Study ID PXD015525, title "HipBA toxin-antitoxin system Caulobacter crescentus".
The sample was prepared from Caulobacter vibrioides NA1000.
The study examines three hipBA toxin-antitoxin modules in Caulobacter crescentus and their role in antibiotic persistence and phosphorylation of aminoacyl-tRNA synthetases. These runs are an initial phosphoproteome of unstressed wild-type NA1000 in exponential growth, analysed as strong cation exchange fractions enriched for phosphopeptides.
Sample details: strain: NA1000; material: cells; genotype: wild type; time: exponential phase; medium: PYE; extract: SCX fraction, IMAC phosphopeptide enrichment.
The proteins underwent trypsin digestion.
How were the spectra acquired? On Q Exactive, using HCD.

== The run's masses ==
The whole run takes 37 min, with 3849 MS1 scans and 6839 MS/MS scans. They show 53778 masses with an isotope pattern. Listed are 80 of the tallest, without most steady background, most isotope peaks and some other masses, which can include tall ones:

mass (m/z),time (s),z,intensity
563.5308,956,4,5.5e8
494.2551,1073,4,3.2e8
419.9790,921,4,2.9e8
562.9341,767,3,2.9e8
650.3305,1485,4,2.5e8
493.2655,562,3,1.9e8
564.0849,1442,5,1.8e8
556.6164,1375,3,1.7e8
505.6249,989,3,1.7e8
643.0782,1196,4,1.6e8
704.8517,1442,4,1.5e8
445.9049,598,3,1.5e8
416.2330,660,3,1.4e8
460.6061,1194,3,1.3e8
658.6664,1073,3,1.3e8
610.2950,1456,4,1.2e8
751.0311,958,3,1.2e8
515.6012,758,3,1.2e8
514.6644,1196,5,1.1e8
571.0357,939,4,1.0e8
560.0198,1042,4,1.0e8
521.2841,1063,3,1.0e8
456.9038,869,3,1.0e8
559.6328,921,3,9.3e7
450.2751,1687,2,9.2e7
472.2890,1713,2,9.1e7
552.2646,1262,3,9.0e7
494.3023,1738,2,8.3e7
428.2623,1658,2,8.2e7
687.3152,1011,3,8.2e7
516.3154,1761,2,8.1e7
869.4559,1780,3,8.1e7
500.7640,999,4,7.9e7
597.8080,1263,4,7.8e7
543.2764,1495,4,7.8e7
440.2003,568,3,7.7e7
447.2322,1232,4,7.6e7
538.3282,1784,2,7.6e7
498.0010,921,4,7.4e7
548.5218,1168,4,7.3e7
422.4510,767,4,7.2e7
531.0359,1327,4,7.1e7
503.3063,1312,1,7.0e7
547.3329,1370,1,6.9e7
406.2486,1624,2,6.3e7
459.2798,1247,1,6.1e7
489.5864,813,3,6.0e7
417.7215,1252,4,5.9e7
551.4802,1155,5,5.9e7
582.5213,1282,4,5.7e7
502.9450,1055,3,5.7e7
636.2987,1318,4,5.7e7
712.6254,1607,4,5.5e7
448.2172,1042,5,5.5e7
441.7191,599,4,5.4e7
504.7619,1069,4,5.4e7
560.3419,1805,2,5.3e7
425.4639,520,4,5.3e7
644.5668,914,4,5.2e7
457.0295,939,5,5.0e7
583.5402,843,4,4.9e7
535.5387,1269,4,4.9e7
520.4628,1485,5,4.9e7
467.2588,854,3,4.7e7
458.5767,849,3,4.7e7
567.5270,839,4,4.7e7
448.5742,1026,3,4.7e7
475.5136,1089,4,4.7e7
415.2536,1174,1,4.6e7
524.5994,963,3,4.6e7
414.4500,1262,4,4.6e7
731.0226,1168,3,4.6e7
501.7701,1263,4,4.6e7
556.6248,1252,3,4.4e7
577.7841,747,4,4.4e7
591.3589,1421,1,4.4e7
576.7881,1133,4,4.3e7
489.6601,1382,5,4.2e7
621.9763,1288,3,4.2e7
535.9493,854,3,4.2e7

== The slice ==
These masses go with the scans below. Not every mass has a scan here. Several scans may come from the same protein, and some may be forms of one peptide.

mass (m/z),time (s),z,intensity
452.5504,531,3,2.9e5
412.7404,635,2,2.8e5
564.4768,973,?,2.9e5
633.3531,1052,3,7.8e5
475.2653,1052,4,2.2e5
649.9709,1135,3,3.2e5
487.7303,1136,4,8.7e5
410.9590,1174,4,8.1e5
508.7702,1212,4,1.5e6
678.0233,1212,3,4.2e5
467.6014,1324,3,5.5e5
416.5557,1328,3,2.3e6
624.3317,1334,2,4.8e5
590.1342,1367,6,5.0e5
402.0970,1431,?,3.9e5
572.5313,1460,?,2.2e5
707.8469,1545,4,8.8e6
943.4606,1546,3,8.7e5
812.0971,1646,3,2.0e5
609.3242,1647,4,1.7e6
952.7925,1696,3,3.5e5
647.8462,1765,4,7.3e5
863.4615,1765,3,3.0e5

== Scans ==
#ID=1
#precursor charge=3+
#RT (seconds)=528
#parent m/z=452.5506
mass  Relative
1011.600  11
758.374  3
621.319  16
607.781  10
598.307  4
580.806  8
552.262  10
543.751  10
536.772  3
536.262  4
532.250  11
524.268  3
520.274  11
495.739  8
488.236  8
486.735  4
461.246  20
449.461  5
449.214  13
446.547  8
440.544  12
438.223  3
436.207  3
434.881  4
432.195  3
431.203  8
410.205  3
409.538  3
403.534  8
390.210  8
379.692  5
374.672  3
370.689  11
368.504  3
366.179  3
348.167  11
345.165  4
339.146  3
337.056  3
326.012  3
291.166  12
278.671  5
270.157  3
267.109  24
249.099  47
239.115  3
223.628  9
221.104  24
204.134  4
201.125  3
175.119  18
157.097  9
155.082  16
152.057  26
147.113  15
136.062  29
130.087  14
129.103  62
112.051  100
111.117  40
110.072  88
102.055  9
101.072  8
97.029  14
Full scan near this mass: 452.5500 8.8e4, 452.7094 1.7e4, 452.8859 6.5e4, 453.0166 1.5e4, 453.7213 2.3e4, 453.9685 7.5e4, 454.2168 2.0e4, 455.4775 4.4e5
Annotation:
y1 147.113
y2 204.134
y3 291.166
y6 520.274
y7 621.319
y8 758.374
y8^2 379.692
y10^2 495.739
y12^3 409.538
b2 267.109
b3 366.179
y1-18 129.103
y1-17 130.087
y8-18^2 370.689
y9-18^2 436.207
y10-18^2 486.735
y11-18^2 536.262
b2-18 249.099
b3-18 348.167
b4-18 449.214
a1 102.055
a2 239.115
precursor-18^3 446.547
imm(H) 110.072
Hits:
  EHVTMHTGTASGK [0.99]

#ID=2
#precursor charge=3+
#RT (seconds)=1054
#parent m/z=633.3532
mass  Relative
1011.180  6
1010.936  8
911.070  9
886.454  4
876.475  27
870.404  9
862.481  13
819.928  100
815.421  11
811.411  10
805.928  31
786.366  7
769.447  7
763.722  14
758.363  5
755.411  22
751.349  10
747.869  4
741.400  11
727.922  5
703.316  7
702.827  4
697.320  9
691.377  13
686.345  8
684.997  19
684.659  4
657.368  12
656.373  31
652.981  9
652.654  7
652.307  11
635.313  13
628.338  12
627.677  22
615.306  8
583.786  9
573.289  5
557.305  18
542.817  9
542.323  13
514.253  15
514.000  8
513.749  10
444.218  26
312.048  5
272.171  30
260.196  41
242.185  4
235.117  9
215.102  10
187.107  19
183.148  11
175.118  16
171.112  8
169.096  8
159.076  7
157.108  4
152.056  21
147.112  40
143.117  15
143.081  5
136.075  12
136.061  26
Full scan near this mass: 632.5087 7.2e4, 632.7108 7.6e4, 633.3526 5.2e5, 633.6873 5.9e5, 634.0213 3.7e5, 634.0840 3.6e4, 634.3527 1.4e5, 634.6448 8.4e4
Annotation:
y1 147.112
y2 260.196
y7 815.421
y13^2 727.922
b4 444.218
b5 557.305
b6 656.373
b7 769.447
b10^2 542.323
b13^2 691.377
b14^2 755.411
b15^2 819.928
b16^2 876.475
y2-18 242.185
y16-18^2 862.481
b15-17^2 811.411
precursor-17^3 627.677
internal AS 159.076
Hits:
  RATDIVLASRPSNQELK [0.99]

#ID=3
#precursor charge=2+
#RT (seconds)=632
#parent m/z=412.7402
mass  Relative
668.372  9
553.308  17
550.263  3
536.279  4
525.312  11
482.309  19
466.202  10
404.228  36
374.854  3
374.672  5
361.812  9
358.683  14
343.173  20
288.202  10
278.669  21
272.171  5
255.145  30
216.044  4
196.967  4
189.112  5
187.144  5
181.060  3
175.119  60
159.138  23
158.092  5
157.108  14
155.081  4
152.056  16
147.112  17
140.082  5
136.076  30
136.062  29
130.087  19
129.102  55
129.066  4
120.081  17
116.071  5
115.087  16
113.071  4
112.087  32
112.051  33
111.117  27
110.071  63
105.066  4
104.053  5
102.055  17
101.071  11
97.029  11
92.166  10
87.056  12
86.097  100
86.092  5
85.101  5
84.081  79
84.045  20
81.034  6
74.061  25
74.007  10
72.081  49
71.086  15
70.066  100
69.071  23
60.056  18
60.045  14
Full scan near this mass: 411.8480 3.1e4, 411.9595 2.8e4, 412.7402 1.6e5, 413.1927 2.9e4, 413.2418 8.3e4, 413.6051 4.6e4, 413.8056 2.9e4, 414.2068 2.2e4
Annotation:
y1 175.119
y2 272.171
y4 482.309
y6 668.372
b3 343.173
b5 553.308
y1-18 157.108
y1-17 158.092
y2-17 255.145
b5-17 536.279
a5 525.312
precursor-17^2 404.228
imm(P) 70.066
imm(E-18) 84.045
imm(L/I) 86.097
imm(E) 102.055
imm(R-17) 112.087
Hits:
  RGEPIPR [0.90]

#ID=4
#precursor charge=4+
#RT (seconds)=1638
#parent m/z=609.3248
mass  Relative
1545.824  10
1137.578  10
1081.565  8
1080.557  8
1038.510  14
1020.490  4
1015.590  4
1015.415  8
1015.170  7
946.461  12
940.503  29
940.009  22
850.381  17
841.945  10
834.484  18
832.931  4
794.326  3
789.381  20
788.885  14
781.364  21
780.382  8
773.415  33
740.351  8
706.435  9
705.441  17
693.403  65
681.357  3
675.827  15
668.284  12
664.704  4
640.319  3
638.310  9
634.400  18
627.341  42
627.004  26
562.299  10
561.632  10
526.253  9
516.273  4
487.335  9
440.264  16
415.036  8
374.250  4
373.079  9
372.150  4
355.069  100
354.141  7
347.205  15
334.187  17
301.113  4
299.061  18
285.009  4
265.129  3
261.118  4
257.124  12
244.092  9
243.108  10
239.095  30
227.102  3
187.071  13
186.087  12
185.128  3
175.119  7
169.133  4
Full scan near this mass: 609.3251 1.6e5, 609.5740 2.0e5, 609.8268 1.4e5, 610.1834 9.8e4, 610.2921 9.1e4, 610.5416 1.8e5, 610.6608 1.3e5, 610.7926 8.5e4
Annotation:
y3 374.250
y4 487.335
y5 634.400
y6 705.441
y7 834.484
y14 1545.824
y14^2 773.415
y15^2 841.945
y15^3 561.632
y17^2 940.009
y17^3 627.004
y18^3 664.704
b2 187.071
b3 244.092
b4 372.150
y15-18^2 832.931
b4-18 354.141
internal GQA 257.124
internal DGQ 301.113
internal PVH 334.187
y17^3 M+1 627.341
Hits:
  ADGQAIPVHPVAESEVEAFLARK [0.99]

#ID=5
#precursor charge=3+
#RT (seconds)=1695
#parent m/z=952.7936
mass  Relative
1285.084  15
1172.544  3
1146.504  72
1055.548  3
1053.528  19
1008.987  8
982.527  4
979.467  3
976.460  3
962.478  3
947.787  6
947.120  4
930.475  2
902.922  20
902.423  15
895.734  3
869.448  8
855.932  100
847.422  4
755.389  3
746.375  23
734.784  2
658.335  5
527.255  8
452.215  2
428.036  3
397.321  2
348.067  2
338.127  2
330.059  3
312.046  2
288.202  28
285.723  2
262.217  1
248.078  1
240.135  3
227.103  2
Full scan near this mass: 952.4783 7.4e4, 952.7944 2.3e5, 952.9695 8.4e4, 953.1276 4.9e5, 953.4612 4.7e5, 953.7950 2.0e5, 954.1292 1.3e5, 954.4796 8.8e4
Annotation: nothing assigned
Hits: no reliable match

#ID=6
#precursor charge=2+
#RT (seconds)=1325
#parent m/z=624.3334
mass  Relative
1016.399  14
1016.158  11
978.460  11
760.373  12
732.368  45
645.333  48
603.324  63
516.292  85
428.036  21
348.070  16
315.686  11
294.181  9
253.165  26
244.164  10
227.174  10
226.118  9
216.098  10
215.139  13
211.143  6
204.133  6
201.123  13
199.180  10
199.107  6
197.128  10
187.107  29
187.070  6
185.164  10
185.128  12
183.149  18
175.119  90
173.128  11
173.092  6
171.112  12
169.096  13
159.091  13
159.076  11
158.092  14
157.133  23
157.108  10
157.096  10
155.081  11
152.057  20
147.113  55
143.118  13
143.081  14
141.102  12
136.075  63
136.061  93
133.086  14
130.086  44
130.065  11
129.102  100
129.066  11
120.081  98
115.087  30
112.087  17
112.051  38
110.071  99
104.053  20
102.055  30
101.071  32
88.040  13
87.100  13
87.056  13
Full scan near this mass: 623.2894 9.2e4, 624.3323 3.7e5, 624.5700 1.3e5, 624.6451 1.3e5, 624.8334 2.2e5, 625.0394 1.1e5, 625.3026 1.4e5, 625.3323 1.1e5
Annotation:
y1 175.119
y4 516.292
y5 645.333
y8 978.460
b5 603.324
b6 732.368
y1-18 157.108
y1-17 158.092
b2-17 253.165
imm(D) 88.040
imm(E) 102.055
imm(R-17) 112.087
imm(F) 120.081
Hits:
  LRAFDEPPFR [0.99]

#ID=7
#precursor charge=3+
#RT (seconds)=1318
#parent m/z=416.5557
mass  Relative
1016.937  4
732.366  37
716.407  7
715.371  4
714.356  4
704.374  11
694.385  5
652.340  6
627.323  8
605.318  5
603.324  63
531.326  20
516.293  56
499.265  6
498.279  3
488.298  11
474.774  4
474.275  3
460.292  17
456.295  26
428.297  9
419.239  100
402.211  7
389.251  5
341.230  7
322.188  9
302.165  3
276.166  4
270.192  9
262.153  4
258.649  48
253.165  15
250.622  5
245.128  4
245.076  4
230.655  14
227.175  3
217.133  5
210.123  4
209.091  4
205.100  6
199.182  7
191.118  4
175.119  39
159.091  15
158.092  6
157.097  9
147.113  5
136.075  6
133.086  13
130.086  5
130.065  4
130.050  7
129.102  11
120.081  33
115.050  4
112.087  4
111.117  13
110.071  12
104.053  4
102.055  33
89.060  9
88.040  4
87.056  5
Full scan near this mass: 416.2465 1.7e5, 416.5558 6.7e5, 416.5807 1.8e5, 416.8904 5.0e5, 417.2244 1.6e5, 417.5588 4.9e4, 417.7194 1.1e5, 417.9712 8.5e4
Same neutral mass as scan 6, at another charge and at about the same time. Recurring here: that scan's b5, b6, y1 and y4.
Annotation:
y1 175.119
y2 322.188
y3 419.239
y3^2 210.123
y4 516.293
y4^2 258.649
b2 270.192
b3 341.230
b4 488.298
b5 603.324
b5^2 302.165
b6 732.366
y1-17 158.092
y3-17 402.211
y4-18 498.279
y4-17 499.265
y5-18 627.323
b2-17 253.165
b6-18 714.356
a6 704.374
internal PF-28 217.133
internal DE 245.076
internal PF 245.128
imm(D) 88.040
imm(E) 102.055
imm(R-17) 112.087
imm(F) 120.081
Hits:
  LRAFDEPPFR [0.99]
Another precursor seems to contribute: RLSVPYAALTR [z=3] - y2 276.166, y3 389.251, b4 456.295, y5 531.326, y6 694.385, b6 716.407

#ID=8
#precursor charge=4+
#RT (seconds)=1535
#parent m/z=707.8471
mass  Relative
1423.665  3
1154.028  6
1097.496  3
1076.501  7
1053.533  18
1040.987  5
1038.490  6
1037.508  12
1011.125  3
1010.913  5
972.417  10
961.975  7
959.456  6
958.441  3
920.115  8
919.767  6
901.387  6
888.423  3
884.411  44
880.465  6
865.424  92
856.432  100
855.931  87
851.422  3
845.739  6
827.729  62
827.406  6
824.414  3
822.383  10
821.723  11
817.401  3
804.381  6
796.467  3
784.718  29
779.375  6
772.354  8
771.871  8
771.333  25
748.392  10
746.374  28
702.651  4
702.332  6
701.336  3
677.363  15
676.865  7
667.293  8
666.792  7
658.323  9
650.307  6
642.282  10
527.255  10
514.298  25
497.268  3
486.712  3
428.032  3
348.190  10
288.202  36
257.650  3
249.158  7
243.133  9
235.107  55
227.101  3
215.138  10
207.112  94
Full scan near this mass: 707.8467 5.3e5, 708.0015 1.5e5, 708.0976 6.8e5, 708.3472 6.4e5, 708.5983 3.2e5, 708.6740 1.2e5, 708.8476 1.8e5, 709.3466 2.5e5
Annotation:
y2 288.202
y4 514.298
y4^2 257.650
y5 677.363
y6 748.392
y9 1053.533
y11^2 658.323
y15^2 855.931
y17^2 961.975
y20^3 746.374
y21^3 784.718
y22^3 827.729
y23^3 865.424
y24^3 919.767
b2 235.107
b3 348.190
b16^2 888.423
b19^2 1040.987
b20^2 1076.501
b21^3 772.354
y4-17 497.268
b15-17^2 822.383
b18-18^2 958.441
a2 207.112
internal LE-28 215.138
internal PE 227.101
internal LE 243.133
y15^2 M+1 856.432
Hits:
  AYLEDGTRPDPAARFDGTFAYPELR [0.99]

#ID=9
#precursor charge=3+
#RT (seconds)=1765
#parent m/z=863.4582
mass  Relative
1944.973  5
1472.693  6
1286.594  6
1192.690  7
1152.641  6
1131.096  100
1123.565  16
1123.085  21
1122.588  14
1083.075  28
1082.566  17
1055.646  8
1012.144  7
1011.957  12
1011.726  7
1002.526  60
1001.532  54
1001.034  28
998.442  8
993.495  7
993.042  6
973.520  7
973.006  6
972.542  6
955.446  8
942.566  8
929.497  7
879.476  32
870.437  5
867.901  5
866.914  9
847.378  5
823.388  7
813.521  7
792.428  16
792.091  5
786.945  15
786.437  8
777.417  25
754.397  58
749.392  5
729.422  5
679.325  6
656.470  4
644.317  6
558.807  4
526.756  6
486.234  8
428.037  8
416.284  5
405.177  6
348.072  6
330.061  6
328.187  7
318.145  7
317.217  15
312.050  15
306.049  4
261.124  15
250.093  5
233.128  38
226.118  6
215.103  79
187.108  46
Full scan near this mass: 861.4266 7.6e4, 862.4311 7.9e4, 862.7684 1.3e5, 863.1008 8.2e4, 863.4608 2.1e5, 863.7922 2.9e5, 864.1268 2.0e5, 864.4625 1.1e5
Annotation:
y3 317.217
y4 416.284
y8 813.521
y9 942.566
y10 1055.646
y15^2 786.437
y16^2 879.476
y19^2 1001.034
y20^2 1082.566
y21^2 1131.096
y21^3 754.397
y22^3 792.091
b2 215.103
b3 328.187
y21-17^2 1122.588
a2 187.108
internal PY-28 233.128
internal PY 261.124
internal PYG 318.145
internal PYGS 405.177
y15^2 M+1 786.945
y19^2 M+1 1001.532
y20^2 M+1 1083.075
y21-17^2 M+1 1123.085
Hits:
  DVIPYGSVWGNHAHLEGLNLVGLK [0.99]

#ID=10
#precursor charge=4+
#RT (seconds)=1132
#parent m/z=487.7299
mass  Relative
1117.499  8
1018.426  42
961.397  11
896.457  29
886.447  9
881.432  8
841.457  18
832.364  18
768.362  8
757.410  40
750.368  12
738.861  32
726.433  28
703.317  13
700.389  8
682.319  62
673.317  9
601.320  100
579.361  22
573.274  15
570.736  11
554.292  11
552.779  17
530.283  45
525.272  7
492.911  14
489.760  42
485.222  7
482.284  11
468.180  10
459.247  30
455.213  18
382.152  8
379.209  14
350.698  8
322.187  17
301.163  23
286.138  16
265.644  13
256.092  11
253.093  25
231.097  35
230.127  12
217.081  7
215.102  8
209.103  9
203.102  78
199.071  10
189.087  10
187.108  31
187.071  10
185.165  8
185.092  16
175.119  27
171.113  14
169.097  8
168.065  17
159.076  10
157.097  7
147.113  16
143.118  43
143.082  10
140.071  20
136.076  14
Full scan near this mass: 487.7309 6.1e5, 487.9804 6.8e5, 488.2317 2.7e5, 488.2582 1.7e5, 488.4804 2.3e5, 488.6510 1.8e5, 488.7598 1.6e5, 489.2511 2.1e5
Annotation:
y1 175.119
y2 322.187
y3 459.247
y3^2 230.127
y4 530.283
y4^2 265.644
y5 601.320
y5^2 301.163
y6 700.389
y6^2 350.698
y7 757.410
y7^2 379.209
y8 886.447
y13^2 750.368
y15^3 573.274
b2 231.097
a2 203.102
internal EGV 286.138
Hits:
  TESMDRVNEEGVAAHFR [0.99]

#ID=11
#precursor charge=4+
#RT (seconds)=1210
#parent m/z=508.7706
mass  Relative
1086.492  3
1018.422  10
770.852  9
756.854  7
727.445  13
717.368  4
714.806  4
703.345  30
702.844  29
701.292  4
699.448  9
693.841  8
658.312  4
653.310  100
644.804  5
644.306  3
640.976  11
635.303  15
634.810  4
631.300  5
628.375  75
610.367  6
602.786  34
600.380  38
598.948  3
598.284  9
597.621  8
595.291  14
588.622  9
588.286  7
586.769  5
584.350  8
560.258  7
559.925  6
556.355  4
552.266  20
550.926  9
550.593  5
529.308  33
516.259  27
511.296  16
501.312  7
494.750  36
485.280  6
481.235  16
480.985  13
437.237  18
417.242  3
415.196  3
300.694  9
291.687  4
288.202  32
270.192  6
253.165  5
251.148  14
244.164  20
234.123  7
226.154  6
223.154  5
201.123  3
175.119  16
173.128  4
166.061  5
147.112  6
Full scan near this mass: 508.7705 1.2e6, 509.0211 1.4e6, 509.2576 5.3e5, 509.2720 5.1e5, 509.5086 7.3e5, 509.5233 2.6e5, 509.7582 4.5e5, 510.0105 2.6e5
Annotation:
y1 175.119
y2 288.202
y3 417.242
y5 717.368
y6^2 437.237
y7^2 494.750
y8^2 552.266
y9^2 602.786
y10^2 653.310
y11^2 702.844
b2 270.192
b5 529.308
b6 628.375
b7 727.445
y8-17 1086.492
y10-18^2 644.306
y11-18^2 693.841
b2-17 253.165
b5-18 511.296
b6-18 610.367
a5 501.312
a6 600.380
a7 699.448
internal TV-28 173.128
internal TV 201.123
y10-18^2 M+1 644.804
y11^2 M+1 703.345
Hits:
  LRTGTVVTTDDRNWELR [0.99]

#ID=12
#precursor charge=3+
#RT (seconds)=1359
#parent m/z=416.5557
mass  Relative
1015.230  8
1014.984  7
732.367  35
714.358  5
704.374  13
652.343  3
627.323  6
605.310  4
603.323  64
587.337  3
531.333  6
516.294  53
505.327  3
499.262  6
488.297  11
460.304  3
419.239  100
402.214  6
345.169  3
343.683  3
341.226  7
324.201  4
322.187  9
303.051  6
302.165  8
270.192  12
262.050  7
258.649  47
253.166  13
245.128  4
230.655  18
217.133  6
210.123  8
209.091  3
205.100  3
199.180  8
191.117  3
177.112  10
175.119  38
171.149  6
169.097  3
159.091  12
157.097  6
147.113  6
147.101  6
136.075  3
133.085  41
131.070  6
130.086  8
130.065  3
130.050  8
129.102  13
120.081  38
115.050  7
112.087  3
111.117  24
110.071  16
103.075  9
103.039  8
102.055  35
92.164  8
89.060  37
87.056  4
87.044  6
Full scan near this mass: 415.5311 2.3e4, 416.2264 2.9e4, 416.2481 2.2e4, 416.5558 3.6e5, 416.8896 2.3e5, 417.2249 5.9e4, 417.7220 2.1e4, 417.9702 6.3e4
Same precursor as scan 7. Recurring here: scan 7's b5^2, b6, y1, y2, y3, y3^2, y4 and y4^2.
Annotation:
y1 175.119
y2 322.187
y3 419.239
y3^2 210.123
y4 516.294
y4^2 258.649
b2 270.192
b3 341.226
b4 488.297
b5 603.323
b5^2 302.165
b6 732.367
y3-17 402.214
y4-17 499.262
y5-18 627.323
b2-17 253.166
b3-17 324.201
b6-18 714.358
a4 460.304
a6 704.374
internal PF-28 217.133
internal PF 245.128
imm(E) 102.055
imm(R-17) 112.087
imm(F) 120.081
Hits:
  LRAFDEPPFR [0.99]

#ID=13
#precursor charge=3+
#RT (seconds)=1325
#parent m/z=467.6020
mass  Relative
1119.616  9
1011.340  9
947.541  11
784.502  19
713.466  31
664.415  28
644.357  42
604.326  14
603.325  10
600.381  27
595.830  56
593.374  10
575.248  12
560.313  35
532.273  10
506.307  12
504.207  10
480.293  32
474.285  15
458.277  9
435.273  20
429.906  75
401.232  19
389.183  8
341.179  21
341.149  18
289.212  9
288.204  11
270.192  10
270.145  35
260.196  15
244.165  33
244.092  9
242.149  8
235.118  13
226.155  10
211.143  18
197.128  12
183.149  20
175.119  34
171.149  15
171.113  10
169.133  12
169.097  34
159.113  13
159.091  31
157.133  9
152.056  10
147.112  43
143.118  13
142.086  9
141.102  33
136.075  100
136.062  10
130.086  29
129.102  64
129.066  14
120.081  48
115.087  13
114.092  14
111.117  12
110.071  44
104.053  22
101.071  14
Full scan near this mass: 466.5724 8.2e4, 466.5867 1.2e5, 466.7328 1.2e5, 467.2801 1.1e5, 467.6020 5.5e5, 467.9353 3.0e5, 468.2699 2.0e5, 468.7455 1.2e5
Annotation:
y1 147.112
y2 244.165
y5 600.381
y6 713.466
y7 784.502
y8^2 474.285
y10 1119.616
y10^2 560.313
y11^2 595.830
y12^2 644.357
y12^3 429.906
b2 211.143
y1-18 129.102
y1-17 130.086
y2-18 226.155
a2 183.149
internal AGD 244.092
internal PAGDY 504.207
internal PAGDYA 575.248
imm(Y) 136.075
Hits:
  LPAGDYALSRLPK [0.99]
Another precursor seems to contribute: RIMMSDGTAFIR [z=3] - y1 175.119, b2 270.192, y2 288.204, b3 401.232, y3 435.273, y4 506.307, b4 532.273

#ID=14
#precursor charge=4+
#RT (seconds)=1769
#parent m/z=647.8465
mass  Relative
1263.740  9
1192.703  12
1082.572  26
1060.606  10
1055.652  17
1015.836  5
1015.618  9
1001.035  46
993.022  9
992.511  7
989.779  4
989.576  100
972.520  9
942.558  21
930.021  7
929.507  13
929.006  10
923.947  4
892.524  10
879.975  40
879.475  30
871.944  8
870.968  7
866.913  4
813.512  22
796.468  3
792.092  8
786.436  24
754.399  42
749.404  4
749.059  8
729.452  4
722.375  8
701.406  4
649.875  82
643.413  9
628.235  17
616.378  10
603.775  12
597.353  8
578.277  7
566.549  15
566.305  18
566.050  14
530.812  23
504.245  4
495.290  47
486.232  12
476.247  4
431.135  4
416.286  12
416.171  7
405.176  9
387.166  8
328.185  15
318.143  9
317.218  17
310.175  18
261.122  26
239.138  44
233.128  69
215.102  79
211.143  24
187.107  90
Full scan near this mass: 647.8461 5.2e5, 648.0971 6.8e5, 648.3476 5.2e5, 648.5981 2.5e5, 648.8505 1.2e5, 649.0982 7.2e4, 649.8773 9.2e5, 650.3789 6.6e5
Same neutral mass as scan 9, in a different charge state and at about the same time. Shared peaks include that scan's y9, y10, y15^2, y16^2, y19^2, y20^2, y21^3 and y22^3.
Annotation:
y3 317.218
y4 416.286
y6 643.413
y8 813.512
y9 942.558
y10 1055.652
y11 1192.703
y12 1263.740
y15^2 786.436
y16^2 879.475
y17^2 929.006
y18^2 972.520
y19^2 1001.035
y20^2 1082.572
y21^3 754.399
y21^4 566.050
y22^3 792.092
b2 215.102
b3 328.185
y14-17^2 749.404
y16-17^2 870.968
b3-18 310.175
a2 187.107
internal IP 211.143
internal PY-28 233.128
internal PY 261.122
internal PYG 318.143
internal PYGS 405.176
internal PYGSV 504.245
y21^4 M+1 566.305
y16^2 M+1 879.975
y17^2 M+1 929.507
Hits:
  DVIPYGSVWGNHAHLEGLNLVGLK [0.99]

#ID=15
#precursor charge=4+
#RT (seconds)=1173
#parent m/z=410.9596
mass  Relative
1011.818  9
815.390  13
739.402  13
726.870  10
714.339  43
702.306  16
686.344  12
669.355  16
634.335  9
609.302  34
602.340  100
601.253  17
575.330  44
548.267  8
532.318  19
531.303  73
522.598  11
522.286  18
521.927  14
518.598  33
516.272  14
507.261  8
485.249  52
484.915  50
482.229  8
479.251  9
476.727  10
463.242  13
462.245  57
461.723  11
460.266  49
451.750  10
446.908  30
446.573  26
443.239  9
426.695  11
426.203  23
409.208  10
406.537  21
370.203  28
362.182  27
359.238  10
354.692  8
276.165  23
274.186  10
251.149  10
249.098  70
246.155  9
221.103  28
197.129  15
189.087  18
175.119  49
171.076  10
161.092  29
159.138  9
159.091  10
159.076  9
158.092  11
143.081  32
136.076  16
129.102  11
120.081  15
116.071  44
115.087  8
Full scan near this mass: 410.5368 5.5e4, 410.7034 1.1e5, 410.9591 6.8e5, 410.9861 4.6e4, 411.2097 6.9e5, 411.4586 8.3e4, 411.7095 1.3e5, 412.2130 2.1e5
Annotation:
y1 175.119
y2 274.186
y3 460.266
y4 531.303
y5 602.340
y6 739.402
y6^2 370.203
y11^2 669.355
y11^3 446.573
y12^2 726.870
y12^3 484.915
y13^3 518.598
b2 189.087
y1-17 158.092
y3-17 443.239
b2-18 171.076
a2 161.092
imm(W) 159.091
y11^3 M+1 446.908
y12^3 M+1 485.249
Hits:
  STDAEREIHAAWVR [0.99]

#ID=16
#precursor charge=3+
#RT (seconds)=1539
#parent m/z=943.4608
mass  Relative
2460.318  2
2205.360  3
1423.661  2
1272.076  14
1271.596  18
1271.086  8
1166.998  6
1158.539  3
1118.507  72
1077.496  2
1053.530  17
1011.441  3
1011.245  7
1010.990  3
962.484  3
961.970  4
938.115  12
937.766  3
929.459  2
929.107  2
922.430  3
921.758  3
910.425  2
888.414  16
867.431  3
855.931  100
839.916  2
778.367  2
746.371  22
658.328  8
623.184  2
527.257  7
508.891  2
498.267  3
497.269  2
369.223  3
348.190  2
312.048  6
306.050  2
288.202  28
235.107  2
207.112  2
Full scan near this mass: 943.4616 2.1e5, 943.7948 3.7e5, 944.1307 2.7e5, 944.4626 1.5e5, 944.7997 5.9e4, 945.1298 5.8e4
Same neutral mass as scan 8, in a different charge state and at about the same time. The peaks in common include that scan's b2, b3, b16^2, y2, y9, y15^2 and y17^2.
Annotation:
y2 288.202
y9 1053.530
y15^2 855.931
y17^2 961.970
b2 235.107
b3 348.190
b10 1118.507
b16^2 888.414
b23^2 1271.086
y4-17 497.269
a2 207.112
internal PAARFD 658.328
b23^2 M+1 1271.596
Hits:
  AYLEDGTRPDPAARFDGTFAYPELR [0.90]

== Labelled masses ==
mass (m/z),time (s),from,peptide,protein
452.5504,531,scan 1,EHVTMHTGTASGK,lpxA
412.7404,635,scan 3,RGEPIPR,Leucyl aminopeptidase (A0A0H3CDR6)
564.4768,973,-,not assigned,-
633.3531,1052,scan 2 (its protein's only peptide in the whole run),RATDIVLASRPSNQELK,Zinc metalloprotease (A0A0H3C7U4) (rests on one peptide)
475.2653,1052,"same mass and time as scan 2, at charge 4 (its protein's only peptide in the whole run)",RATDIVLASRPSNQELK,Zinc metalloprotease (A0A0H3C7U4) (rests on one peptide)
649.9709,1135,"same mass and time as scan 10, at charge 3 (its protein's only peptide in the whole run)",TESMDRVNEEGVAAHFR,spoT (rests on one peptide)
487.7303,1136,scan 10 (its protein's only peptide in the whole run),TESMDRVNEEGVAAHFR,spoT (rests on one peptide)
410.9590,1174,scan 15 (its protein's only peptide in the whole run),STDAEREIHAAWVR,dnaQ (rests on one peptide)
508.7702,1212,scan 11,LRTGTVVTTDDRNWELR,amn
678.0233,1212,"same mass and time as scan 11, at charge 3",LRTGTVVTTDDRNWELR,amn
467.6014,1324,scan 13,LPAGDYALSRLPK,Leucyl aminopeptidase (A0A0H3CDR6)
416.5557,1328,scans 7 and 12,LRAFDEPPFR,amn
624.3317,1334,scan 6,LRAFDEPPFR,amn
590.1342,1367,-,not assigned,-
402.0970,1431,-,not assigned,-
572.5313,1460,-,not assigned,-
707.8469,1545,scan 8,AYLEDGTRPDPAARFDGTFAYPELR,amn
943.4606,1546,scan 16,AYLEDGTRPDPAARFDGTFAYPELR,amn
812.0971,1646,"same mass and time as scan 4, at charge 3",ADGQAIPVHPVAESEVEAFLARK,Leucyl aminopeptidase (A0A0H3CDR6)
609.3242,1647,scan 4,ADGQAIPVHPVAESEVEAFLARK,Leucyl aminopeptidase (A0A0H3CDR6)
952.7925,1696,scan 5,not assigned,-
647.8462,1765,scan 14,DVIPYGSVWGNHAHLEGLNLVGLK,lpxA
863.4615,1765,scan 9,DVIPYGSVWGNHAHLEGLNLVGLK,lpxA

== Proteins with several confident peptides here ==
- Scans 1, 9 and 14: 2 peptides of Acyl-[acyl-carrier-protein]--UDP-N-acetylglucosamine O-acyltransferase (lpxA, B8GWR1). These scans cover residues 89-101 and 175-198 of its 263 residues.
- Scans 3, 4 and 13: 3 peptides of Leucyl aminopeptidase (CCNA_03032, A0A0H3CDR6). These scans cover residues 12-34, 88-100 and 124-130 of its 466 residues.
- Scans 6, 7, 8, 11, 12 and 16: 3 peptides of AMP nucleosidase (amn, A0A0H3C461). These scans cover residues 31-55, 370-386 and 475-484 of its 484 residues.